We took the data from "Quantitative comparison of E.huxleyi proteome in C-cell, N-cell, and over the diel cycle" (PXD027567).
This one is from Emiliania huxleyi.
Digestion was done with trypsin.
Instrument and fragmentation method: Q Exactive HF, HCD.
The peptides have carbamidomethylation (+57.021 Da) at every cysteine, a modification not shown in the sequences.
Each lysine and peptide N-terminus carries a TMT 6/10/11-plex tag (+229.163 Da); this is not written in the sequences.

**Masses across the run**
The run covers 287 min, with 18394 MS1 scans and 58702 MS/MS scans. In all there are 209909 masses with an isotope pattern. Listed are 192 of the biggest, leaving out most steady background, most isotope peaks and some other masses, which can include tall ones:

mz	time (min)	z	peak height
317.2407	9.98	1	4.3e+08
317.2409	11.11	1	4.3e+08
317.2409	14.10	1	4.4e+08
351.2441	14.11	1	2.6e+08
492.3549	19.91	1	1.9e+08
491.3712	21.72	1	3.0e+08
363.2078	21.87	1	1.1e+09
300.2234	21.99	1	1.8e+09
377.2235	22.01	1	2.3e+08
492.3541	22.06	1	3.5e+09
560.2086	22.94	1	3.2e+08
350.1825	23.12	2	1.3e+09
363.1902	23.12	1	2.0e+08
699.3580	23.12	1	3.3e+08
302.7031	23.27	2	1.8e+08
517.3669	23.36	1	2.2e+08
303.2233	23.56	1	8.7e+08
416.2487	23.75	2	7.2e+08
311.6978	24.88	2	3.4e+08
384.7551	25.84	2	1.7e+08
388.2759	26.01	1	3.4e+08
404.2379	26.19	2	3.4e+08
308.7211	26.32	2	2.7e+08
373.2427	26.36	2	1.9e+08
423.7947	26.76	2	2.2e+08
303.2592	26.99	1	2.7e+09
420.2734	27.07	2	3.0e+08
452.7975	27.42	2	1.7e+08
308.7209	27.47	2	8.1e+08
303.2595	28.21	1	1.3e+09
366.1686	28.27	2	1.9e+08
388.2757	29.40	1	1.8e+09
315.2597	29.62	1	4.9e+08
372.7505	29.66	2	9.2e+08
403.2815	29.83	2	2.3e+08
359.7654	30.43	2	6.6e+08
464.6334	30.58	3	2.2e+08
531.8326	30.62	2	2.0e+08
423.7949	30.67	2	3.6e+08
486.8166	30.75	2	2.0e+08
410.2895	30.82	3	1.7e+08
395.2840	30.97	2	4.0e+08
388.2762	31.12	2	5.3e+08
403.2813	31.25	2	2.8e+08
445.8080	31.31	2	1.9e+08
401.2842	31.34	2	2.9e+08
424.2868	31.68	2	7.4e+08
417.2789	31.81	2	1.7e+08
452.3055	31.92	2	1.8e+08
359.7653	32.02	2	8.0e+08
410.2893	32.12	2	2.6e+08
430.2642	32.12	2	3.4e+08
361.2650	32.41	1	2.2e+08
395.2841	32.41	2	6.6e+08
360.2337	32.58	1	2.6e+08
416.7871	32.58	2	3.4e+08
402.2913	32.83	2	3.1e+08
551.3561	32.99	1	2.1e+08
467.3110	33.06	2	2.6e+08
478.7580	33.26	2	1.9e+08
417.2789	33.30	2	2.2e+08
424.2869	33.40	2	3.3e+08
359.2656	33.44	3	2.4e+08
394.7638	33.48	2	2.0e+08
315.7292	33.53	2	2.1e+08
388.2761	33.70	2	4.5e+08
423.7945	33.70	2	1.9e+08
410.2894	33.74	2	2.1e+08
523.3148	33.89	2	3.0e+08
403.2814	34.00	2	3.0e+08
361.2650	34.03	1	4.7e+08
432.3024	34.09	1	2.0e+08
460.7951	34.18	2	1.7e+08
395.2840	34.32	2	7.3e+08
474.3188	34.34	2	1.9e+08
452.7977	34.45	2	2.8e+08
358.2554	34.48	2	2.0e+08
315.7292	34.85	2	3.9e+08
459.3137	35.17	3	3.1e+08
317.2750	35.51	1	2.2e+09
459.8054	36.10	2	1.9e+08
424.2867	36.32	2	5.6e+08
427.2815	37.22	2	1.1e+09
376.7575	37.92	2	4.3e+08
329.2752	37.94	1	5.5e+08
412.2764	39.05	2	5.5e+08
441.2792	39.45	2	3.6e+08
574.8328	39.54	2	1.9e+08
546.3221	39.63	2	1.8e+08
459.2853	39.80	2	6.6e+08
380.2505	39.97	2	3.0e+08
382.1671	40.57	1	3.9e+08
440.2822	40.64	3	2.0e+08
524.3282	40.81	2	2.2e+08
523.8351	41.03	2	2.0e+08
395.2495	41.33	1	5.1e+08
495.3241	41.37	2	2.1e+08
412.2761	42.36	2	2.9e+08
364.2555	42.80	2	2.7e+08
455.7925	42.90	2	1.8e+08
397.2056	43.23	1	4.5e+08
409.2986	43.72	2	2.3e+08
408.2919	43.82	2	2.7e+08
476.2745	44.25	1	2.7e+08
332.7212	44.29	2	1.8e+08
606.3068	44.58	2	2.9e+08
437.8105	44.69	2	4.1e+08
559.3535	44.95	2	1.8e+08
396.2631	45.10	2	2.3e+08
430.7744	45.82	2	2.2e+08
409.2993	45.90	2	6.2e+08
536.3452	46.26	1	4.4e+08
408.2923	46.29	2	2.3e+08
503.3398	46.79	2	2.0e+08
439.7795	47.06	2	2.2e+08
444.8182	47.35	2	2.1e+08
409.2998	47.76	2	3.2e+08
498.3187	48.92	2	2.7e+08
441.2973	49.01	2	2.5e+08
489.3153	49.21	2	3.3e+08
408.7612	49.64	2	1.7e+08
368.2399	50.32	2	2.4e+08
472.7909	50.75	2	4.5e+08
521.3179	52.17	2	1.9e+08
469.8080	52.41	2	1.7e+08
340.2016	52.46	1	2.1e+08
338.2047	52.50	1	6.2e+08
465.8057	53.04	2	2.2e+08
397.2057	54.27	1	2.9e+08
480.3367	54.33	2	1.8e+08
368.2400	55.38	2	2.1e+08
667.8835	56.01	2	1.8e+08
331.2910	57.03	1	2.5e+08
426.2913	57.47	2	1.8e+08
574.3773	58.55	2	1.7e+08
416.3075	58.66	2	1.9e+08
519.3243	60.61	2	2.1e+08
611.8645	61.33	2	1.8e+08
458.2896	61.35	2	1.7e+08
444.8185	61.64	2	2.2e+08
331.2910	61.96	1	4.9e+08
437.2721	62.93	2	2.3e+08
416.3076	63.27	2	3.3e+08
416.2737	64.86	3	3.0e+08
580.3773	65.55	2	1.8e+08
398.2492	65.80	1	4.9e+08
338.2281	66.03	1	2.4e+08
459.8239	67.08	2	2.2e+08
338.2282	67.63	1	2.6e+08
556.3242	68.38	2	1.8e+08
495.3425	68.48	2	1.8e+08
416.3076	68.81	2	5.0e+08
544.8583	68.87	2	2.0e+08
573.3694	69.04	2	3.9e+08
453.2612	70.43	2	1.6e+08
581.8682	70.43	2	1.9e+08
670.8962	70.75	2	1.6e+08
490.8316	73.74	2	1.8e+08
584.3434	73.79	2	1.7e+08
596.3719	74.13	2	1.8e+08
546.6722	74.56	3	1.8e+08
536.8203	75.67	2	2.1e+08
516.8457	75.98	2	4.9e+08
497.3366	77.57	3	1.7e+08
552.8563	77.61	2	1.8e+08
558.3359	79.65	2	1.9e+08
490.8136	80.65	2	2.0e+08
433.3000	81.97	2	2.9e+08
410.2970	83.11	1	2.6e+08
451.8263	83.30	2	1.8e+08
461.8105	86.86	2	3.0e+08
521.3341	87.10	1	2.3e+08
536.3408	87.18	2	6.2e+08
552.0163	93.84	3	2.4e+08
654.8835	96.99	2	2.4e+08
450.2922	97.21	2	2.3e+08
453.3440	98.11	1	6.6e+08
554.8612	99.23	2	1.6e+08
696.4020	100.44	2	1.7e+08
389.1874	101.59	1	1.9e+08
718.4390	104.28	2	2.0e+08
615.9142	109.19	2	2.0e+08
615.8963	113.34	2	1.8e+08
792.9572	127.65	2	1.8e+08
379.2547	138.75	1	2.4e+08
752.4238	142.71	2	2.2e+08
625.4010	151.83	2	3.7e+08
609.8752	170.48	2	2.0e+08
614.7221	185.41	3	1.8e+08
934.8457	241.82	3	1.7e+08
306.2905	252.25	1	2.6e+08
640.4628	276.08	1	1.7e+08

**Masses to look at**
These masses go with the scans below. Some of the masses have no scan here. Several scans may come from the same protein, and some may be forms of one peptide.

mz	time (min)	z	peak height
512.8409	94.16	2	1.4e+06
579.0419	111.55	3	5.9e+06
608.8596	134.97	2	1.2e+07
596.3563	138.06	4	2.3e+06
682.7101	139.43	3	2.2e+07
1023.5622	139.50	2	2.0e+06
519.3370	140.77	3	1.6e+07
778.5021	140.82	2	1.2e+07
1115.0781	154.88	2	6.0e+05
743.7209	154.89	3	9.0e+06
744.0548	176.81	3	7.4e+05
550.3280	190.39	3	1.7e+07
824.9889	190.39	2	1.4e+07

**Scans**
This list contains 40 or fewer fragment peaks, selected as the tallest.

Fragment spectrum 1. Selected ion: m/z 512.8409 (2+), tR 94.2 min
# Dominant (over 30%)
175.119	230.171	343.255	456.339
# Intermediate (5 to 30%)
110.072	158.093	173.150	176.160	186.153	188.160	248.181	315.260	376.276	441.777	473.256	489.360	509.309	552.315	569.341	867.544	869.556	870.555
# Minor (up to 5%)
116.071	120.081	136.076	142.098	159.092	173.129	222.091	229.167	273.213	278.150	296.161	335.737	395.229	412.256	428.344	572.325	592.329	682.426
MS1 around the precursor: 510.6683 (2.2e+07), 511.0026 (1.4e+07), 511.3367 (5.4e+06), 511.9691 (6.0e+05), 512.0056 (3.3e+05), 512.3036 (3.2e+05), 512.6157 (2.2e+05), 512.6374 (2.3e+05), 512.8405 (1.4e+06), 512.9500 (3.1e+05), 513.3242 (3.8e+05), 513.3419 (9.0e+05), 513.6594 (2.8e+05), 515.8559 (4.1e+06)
Peak assignments: no ion series assigned
Best hit: unidentified

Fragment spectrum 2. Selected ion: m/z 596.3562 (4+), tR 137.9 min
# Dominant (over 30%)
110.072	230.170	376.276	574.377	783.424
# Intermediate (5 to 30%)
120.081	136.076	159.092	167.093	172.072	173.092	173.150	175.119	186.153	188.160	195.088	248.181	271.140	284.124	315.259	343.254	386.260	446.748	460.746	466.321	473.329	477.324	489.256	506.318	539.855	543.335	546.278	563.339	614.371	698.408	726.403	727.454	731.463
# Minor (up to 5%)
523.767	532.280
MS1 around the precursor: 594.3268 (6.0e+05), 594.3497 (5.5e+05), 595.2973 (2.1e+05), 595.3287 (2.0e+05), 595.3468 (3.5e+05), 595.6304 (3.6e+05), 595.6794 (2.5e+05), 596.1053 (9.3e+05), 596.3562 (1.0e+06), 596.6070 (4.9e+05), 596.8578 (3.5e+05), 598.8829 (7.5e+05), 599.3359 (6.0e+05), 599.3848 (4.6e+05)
Peak assignments:
mz,ion
376.276,y1
477.324,y2
574.377,y3
466.321,y4 2+
539.855,y5 2+
731.463,y9 2+
343.254,b1
506.318,b2
563.339,b3
726.403,b4
783.424,b5
460.746,b6 2+
489.256,b7 2+
546.278,b8 2+
315.259,a1
698.408,a4
167.093,int. GH-CO
172.072,int. GN
195.088,int. GH
271.140,int. GNV
110.072,Imm-H
120.081,Imm-F
136.076,Imm-Y
230.170,cleaved tag
Best hit: LYGYGHGNVLFKPTK picked at isotope +1 (0.99)
Source protein: SnoaL-like domain-containing protein (EMIHUDRAFT_443720, R1CQ20)

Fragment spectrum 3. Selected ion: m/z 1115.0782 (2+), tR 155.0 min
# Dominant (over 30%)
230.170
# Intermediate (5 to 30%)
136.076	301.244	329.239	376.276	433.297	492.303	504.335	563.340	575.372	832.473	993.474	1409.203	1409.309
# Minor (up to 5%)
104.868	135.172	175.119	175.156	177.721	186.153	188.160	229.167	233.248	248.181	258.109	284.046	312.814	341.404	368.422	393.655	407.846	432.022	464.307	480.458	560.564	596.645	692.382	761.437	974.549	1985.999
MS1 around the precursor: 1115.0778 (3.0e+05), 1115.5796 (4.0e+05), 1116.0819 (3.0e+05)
Peak assignments:
mz,ion
376.276,y1
433.297,y2
504.335,y3
575.372,y4
761.437,y6
832.473,y7
974.549,y9
329.239,b1
492.303,b2
563.340,b3
692.382,b4
993.474,b7
301.244,a1
464.307,a2
258.109,int. AGE
136.076,Imm-Y
230.170,cleaved tag
Best hit: VYAEEGDYVAAAGEAAGK (0.99)
Source protein: SnoaL-like domain-containing protein (EMIHUDRAFT_443720, R1CQ20)

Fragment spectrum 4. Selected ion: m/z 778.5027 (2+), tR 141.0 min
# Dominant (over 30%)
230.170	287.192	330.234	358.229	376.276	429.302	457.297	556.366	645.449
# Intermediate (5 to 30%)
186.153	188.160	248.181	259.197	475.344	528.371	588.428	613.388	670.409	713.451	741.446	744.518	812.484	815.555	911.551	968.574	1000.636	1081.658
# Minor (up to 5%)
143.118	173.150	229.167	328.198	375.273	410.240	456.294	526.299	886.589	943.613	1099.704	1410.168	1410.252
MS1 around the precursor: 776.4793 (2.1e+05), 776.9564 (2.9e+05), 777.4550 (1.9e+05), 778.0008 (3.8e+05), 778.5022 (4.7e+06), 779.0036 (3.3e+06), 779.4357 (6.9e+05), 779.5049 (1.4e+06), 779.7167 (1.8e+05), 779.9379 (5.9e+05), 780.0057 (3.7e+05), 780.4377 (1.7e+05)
Peak assignments:
mz,ion
376.276,y1
475.344,y2
588.428,y3
645.449,y4
744.518,y5
815.555,y6
886.589,y7
943.613,y8
1000.636,y9
1099.704,y10
287.192,b1
358.229,b2
457.297,b3
556.366,b4
613.388,b5
670.409,b6
741.446,b7
812.484,b8
911.551,b9
968.574,b10
1081.658,b11
259.197,a1
330.234,a2
429.302,a3
528.371,a4
713.451,a7
230.170,cleaved tag
Best hit: GAVVGGAAVGLVK (0.99)
Source protein: SnoaL-like domain-containing protein (EMIHUDRAFT_443720, R1CQ20)

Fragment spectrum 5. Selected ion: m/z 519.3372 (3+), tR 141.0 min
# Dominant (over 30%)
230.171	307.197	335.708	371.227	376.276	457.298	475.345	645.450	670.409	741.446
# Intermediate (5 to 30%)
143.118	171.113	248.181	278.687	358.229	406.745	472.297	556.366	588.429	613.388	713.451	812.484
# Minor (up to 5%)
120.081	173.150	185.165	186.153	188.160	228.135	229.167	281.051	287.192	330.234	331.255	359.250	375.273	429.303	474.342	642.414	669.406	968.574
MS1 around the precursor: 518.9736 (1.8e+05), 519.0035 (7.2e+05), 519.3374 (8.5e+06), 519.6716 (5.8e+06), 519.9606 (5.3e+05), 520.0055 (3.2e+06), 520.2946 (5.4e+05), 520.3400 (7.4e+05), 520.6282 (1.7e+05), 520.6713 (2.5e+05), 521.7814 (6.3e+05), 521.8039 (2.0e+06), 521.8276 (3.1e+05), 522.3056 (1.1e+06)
The same neutral mass as scan 4, in a different charge state and at about the same time. The peaks in common include that scan's b6, b7, b8, b10, y1, y2, y3 and y4.
Peak assignments:
mz,ion
376.276,y1
475.345,y2
588.429,y3
645.450,y4
287.192,b1
358.229,b2
457.298,b3
556.366,b4
613.388,b5
670.409,b6
741.446,b7
812.484,b8
968.574,b10
359.250,y1-NH3
330.234,a2
429.303,a3
642.414,a6
713.451,a7
143.118,int. AV-CO
171.113,int. AV
228.135,int. AVG
230.171,cleaved tag
Best hit: GAVVGGAAVGLVK (0.99)
Source protein: SnoaL-like domain-containing protein (EMIHUDRAFT_443720, R1CQ20)

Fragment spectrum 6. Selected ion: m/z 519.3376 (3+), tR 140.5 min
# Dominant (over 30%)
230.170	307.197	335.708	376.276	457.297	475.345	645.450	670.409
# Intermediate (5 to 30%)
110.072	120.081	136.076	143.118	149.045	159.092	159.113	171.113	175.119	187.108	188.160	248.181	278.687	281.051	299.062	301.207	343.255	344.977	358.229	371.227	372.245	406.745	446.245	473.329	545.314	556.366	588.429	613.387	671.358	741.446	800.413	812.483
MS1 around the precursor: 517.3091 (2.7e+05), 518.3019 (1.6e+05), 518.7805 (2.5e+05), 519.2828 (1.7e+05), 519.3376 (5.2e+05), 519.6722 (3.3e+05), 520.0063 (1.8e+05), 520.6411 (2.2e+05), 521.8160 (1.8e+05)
Same neutral mass as scan 4, in a different charge state. Shared peaks include that scan's b5, b6, b7, b8, y1, y2, y3 and y4.
Peak assignments:
mz,ion
376.276,y1
475.345,y2
588.429,y3
645.450,y4
358.229,b2
457.297,b3
556.366,b4
613.387,b5
670.409,b6
741.446,b7
812.483,b8
143.118,int. AV-CO
171.113,int. AV
230.170,cleaved tag
Best hit: GAVVGGAAVGLVK (0.99)
Source protein: SnoaL-like domain-containing protein (EMIHUDRAFT_443720, R1CQ20)

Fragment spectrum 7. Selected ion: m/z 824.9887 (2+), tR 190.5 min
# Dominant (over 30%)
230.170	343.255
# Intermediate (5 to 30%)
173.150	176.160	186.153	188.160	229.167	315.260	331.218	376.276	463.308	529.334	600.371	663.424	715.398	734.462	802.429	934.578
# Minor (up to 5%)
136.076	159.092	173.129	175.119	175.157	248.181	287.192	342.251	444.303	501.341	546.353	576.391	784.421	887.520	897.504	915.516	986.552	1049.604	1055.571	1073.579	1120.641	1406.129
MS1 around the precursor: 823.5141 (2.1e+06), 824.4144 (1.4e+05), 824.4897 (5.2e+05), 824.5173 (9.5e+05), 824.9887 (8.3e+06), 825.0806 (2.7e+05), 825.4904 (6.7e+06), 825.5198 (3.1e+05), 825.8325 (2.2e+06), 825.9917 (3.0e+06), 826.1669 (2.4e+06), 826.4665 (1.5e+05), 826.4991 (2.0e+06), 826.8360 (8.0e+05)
Peak assignments:
mz,ion
376.276,y1
463.308,y2
576.391,y3
663.424,y4
734.462,y5
934.578,y7
1049.604,y8
1120.641,y9
343.255,b1
529.334,b2
600.371,b3
715.398,b4
802.429,b5
915.516,b6
986.552,b7
1073.579,b8
784.421,b5-H2O
897.504,b6-H2O
1055.571,b8-H2O
315.260,a1
501.341,a2
887.520,a6
159.092,Imm-W
230.170,cleaved tag
Best hit: LWADSIASISK (0.99)
Source protein: SnoaL-like domain-containing protein (EMIHUDRAFT_443720, R1CQ20)

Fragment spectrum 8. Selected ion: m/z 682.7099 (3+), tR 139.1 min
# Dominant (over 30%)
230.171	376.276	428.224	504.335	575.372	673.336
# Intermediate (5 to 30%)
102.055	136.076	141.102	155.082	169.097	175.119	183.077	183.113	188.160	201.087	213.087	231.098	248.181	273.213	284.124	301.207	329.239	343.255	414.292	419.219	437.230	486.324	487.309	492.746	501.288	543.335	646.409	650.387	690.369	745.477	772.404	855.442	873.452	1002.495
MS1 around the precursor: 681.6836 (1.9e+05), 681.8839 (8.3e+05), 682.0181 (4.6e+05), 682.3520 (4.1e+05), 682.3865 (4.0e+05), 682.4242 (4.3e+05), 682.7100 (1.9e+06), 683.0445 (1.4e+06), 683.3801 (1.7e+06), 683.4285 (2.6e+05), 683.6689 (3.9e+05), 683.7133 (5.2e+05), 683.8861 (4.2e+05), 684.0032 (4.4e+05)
Peak assignments:
mz,ion
376.276,y1
504.335,y2
575.372,y3
646.409,y4
745.477,y5
329.239,b1
501.288,b3
673.336,b5
772.404,b6
873.452,b7
1002.495,b8
486.324,y2-H2O
487.309,y2-NH3
855.442,b7-H2O
183.077,int. EA-H2O
201.087,int. EA
213.087,int. TE-H2O
231.098,int. TE
102.055,Imm-E
230.171,cleaved tag
Best hit: VGDGDVTEAEVVAAQK (0.99)
Source protein: SnoaL-like domain-containing protein (EMIHUDRAFT_443720, R1CQ20)

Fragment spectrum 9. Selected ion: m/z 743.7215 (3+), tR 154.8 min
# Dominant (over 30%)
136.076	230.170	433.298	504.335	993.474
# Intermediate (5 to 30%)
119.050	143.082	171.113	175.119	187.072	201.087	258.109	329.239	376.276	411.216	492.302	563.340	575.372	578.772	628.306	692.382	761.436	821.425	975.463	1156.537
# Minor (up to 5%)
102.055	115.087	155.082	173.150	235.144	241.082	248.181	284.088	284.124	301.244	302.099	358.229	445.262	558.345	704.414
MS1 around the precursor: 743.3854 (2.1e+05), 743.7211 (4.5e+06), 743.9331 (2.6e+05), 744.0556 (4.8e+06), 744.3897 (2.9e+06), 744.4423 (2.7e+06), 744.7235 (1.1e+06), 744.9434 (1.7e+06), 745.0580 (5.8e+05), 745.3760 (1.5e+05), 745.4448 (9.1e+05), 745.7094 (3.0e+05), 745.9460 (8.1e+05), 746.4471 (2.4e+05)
The same neutral mass as scan 3, at another charge and at about the same time. The peaks in common include scan 3's b3, b4, b7, y1, y2, y3, y4 and y6.
Peak assignments:
mz,ion
376.276,y1
433.298,y2
504.335,y3
575.372,y4
704.414,y5
761.436,y6
329.239,b1
492.302,b2
563.340,b3
692.382,b4
821.425,b5
993.474,b7
1156.537,b8
558.345,y4-NH3
975.463,b7-H2O
301.244,a1
115.087,int. AA-CO
143.082,int. AA
171.113,int. VA
187.072,int. EG
201.087,int. AE
258.109,int. AGE
284.088,int. EGD-H2O
302.099,int. EGD
102.055,Imm-E
136.076,Imm-Y
230.170,cleaved tag
Best hit: VYAEEGDYVAAAGEAAGK (0.99)
Source protein: SnoaL-like domain-containing protein (EMIHUDRAFT_443720, R1CQ20)

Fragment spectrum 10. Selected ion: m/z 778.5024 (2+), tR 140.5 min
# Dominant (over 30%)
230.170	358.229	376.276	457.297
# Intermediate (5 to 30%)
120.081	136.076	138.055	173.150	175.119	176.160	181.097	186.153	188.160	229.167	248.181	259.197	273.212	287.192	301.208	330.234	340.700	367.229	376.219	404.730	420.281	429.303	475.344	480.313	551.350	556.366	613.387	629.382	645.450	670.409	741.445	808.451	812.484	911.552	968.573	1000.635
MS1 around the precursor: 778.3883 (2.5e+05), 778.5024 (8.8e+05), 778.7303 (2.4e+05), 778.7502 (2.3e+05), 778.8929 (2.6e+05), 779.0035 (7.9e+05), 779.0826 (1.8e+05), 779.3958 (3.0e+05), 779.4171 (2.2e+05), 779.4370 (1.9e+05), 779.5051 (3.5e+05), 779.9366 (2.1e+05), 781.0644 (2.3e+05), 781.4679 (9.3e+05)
Same neutral mass as scan 5, at another charge and at about the same time. The peaks in common include scan 5's b5, b6, b7, b8, b10, y1, y2 and y4.
Peak assignments:
mz,ion
376.276,y1
475.344,y2
645.450,y4
1000.635,y9
287.192,b1
358.229,b2
457.297,b3
556.366,b4
613.387,b5
670.409,b6
741.445,b7
812.484,b8
911.552,b9
968.573,b10
259.197,a1
330.234,a2
429.303,a3
230.170,cleaved tag
Best hit: GAVVGGAAVGLVK (0.99)
Source protein: SnoaL-like domain-containing protein (EMIHUDRAFT_443720, R1CQ20)

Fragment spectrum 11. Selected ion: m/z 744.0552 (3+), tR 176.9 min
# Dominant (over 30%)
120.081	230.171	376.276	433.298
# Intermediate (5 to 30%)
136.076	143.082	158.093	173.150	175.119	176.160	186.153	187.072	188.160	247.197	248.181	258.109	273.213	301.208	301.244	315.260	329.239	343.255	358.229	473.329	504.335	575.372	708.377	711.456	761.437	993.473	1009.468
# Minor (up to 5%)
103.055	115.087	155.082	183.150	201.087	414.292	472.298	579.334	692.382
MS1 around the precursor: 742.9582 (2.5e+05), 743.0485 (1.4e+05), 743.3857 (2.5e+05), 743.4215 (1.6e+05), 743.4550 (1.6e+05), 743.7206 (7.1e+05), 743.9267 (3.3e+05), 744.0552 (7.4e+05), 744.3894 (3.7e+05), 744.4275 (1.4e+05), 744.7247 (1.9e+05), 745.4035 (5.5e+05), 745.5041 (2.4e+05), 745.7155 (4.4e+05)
Peak assignments:
mz,ion
376.276,y1
433.298,y2
504.335,y3
575.372,y4
761.437,y6
329.239,b1
692.382,b4
993.473,b7
301.244,a1
258.109,int. AGE
136.076,Imm-Y
230.171,cleaved tag
Best hit: VYAEEGDYVAAAGEAAGK picked at isotope +1 (0.90)
Source protein: SnoaL-like domain-containing protein (EMIHUDRAFT_443720, R1CQ20)

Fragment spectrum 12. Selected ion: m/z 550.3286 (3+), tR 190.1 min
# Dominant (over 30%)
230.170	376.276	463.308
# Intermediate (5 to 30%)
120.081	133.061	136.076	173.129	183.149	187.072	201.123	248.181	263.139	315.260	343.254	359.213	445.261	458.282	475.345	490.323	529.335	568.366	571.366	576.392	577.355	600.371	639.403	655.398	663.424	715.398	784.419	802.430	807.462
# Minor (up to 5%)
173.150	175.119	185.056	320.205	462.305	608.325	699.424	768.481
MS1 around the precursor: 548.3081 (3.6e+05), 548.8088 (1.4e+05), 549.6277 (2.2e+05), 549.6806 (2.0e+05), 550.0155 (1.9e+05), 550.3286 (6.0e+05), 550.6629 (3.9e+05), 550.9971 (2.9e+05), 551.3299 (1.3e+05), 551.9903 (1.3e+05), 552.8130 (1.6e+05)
The same neutral mass as scan 7, at another charge and at about the same time. Shared peaks include scan 7's b2, b3, b4, b5, y1, y2, y3 and y4.
Peak assignments:
mz,ion
376.276,y1
463.308,y2
576.392,y3
663.424,y4
343.254,b1
529.335,b2
600.371,b3
715.398,b4
802.430,b5
784.419,b5-H2O
315.260,a1
173.129,int. SI-CO
187.072,int. AD
201.123,int. SI
230.170,cleaved tag
Best hit: LWADSIASISK (0.99)
Source protein: SnoaL-like domain-containing protein (EMIHUDRAFT_443720, R1CQ20)

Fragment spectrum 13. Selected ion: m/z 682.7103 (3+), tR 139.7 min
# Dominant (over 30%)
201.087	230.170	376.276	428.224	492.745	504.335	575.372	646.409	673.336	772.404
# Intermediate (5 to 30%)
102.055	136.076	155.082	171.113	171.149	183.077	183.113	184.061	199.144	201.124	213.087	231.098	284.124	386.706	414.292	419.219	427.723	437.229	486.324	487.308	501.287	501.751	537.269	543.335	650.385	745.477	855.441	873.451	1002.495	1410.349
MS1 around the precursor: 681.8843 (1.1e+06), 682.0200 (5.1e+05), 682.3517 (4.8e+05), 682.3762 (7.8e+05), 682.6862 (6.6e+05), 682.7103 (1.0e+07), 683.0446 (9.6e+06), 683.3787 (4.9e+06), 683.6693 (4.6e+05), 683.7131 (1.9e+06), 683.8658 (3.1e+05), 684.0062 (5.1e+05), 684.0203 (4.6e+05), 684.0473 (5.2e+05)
Same precursor as scan 8. Recurring here: scan 8's b6, b7, b8, y1, y2, y3, y4 and y5.
Peak assignments:
mz,ion
376.276,y1
504.335,y2
575.372,y3
646.409,y4
745.477,y5
501.287,b3
673.336,b5
772.404,b6
873.451,b7
1002.495,b8
486.324,y2-H2O
487.308,y2-NH3
855.441,b7-H2O
171.113,int. VA
171.149,int. VV-CO
183.077,int. EA-H2O
183.113,int. VT-H2O
199.144,int. VV
201.087,int. EA
201.124,int. VT
213.087,int. TE-H2O
231.098,int. TE
102.055,Imm-E
230.170,cleaved tag
Best hit: VGDGDVTEAEVVAAQK (0.99)
Source protein: SnoaL-like domain-containing protein (EMIHUDRAFT_443720, R1CQ20)

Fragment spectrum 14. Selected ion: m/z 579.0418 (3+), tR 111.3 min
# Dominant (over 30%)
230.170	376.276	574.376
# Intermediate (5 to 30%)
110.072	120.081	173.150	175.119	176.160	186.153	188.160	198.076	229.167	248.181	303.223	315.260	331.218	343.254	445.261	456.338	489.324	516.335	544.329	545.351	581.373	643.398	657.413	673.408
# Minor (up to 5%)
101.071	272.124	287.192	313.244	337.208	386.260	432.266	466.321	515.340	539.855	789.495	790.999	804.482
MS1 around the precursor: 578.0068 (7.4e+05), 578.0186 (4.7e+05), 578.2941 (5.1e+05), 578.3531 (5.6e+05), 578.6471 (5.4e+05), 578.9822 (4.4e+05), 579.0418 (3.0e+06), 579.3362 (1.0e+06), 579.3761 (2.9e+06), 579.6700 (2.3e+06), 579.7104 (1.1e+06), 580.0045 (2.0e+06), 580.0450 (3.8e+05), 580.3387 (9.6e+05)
Peak assignments:
mz,ion
376.276,y1
574.376,y3
466.321,y4 2+
539.855,y5 2+
331.218,b1
445.261,b2
544.329,b3
657.413,b4
804.482,b5
581.373,b6 2+
303.223,a1
516.335,a3
120.081,Imm-F
230.170,cleaved tag
Best hit: TNVLFKPTK (0.99)
Source protein: a variant or close relative of SnoaL-like domain-containing protein (EMIHUDRAFT_443720, R1CQ20)

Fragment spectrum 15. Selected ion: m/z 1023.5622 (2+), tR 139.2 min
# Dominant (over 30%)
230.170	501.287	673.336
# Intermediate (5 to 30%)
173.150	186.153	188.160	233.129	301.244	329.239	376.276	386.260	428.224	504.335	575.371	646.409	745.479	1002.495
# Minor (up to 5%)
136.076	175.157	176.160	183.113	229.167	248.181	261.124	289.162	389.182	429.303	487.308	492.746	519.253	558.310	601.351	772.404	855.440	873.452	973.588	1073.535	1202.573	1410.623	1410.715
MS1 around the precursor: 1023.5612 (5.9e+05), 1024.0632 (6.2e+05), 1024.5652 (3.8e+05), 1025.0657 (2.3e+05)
Same neutral mass as scan 13, in a different charge state and at about the same time. Recurring here: scan 13's b6, b7, b8, y1, y2, y3, y4 and y5.
Peak assignments:
mz,ion
376.276,y1
504.335,y2
575.371,y3
646.409,y4
745.479,y5
973.588,y7
329.239,b1
386.260,b2
501.287,b3
558.310,b4
673.336,b5
772.404,b6
873.452,b7
1002.495,b8
1073.535,b9
1202.573,b10
487.308,y2-NH3
855.440,b7-H2O
301.244,a1
230.170,cleaved tag
Best hit: VGDGDVTEAEVVAAQK (0.99)
Source protein: SnoaL-like domain-containing protein (EMIHUDRAFT_443720, R1CQ20)

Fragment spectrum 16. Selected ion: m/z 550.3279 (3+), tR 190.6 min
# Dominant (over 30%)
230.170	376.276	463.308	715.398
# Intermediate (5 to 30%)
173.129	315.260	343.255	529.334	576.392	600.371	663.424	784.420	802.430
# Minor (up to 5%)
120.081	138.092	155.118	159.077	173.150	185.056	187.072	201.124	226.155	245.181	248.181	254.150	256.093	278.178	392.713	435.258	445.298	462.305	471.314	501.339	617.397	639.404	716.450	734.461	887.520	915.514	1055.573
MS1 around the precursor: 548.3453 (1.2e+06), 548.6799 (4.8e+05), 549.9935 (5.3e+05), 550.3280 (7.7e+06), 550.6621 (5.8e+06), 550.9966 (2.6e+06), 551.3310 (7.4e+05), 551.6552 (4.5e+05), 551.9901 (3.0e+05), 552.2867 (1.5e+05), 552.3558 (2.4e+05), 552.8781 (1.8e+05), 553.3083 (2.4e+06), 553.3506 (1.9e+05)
The same neutral mass as scan 7, at another charge and at about the same time. Recurring here: that scan's b4, b5, b6, y1, y2, y3, y4 and y5.
Peak assignments:
mz,ion
376.276,y1
463.308,y2
576.392,y3
663.424,y4
734.461,y5
343.255,b1
529.334,b2
600.371,b3
715.398,b4
802.430,b5
915.514,b6
445.298,y2-H2O
716.450,y5-H2O
784.420,b5-H2O
1055.573,b8-H2O
315.260,a1
501.339,a2
887.520,a6
159.077,int. AS
173.129,int. SI-CO
187.072,int. AD
201.124,int. SI
230.170,cleaved tag
Best hit: LWADSIASISK (0.99)
Source protein: SnoaL-like domain-containing protein (EMIHUDRAFT_443720, R1CQ20)

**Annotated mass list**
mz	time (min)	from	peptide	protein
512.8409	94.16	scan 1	unknown	-
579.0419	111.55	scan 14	TNVLFKPTK	a variant or close relative of SnoaL-like domain-containing protein (R1CQ20)
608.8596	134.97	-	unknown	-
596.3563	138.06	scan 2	LYGYGHGNVLFKPTK picked at isotope +1	SnoaL-like domain-containing protein (R1CQ20)
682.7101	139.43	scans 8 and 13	VGDGDVTEAEVVAAQK	SnoaL-like domain-containing protein (R1CQ20)
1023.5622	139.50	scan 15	VGDGDVTEAEVVAAQK	SnoaL-like domain-containing protein (R1CQ20)
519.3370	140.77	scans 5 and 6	GAVVGGAAVGLVK	SnoaL-like domain-containing protein (R1CQ20)
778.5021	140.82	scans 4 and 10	GAVVGGAAVGLVK	SnoaL-like domain-containing protein (R1CQ20)
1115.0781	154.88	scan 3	VYAEEGDYVAAAGEAAGK	SnoaL-like domain-containing protein (R1CQ20)
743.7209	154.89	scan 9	VYAEEGDYVAAAGEAAGK	SnoaL-like domain-containing protein (R1CQ20)
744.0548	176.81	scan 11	VYAEEGDYVAAAGEAAGK picked at isotope +1	SnoaL-like domain-containing protein (R1CQ20)
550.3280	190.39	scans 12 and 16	LWADSIASISK	SnoaL-like domain-containing protein (R1CQ20)
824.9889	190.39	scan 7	LWADSIASISK	SnoaL-like domain-containing protein (R1CQ20)

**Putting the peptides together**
- Scans 2, 3, 4, 5, 6, 7, 8, 9, 10, 11, 12, 13, 14, 15 and 16: 6 peptides of SnoaL-like domain-containing protein (EMIHUDRAFT_443720, R1CQ20) or of its close relatives.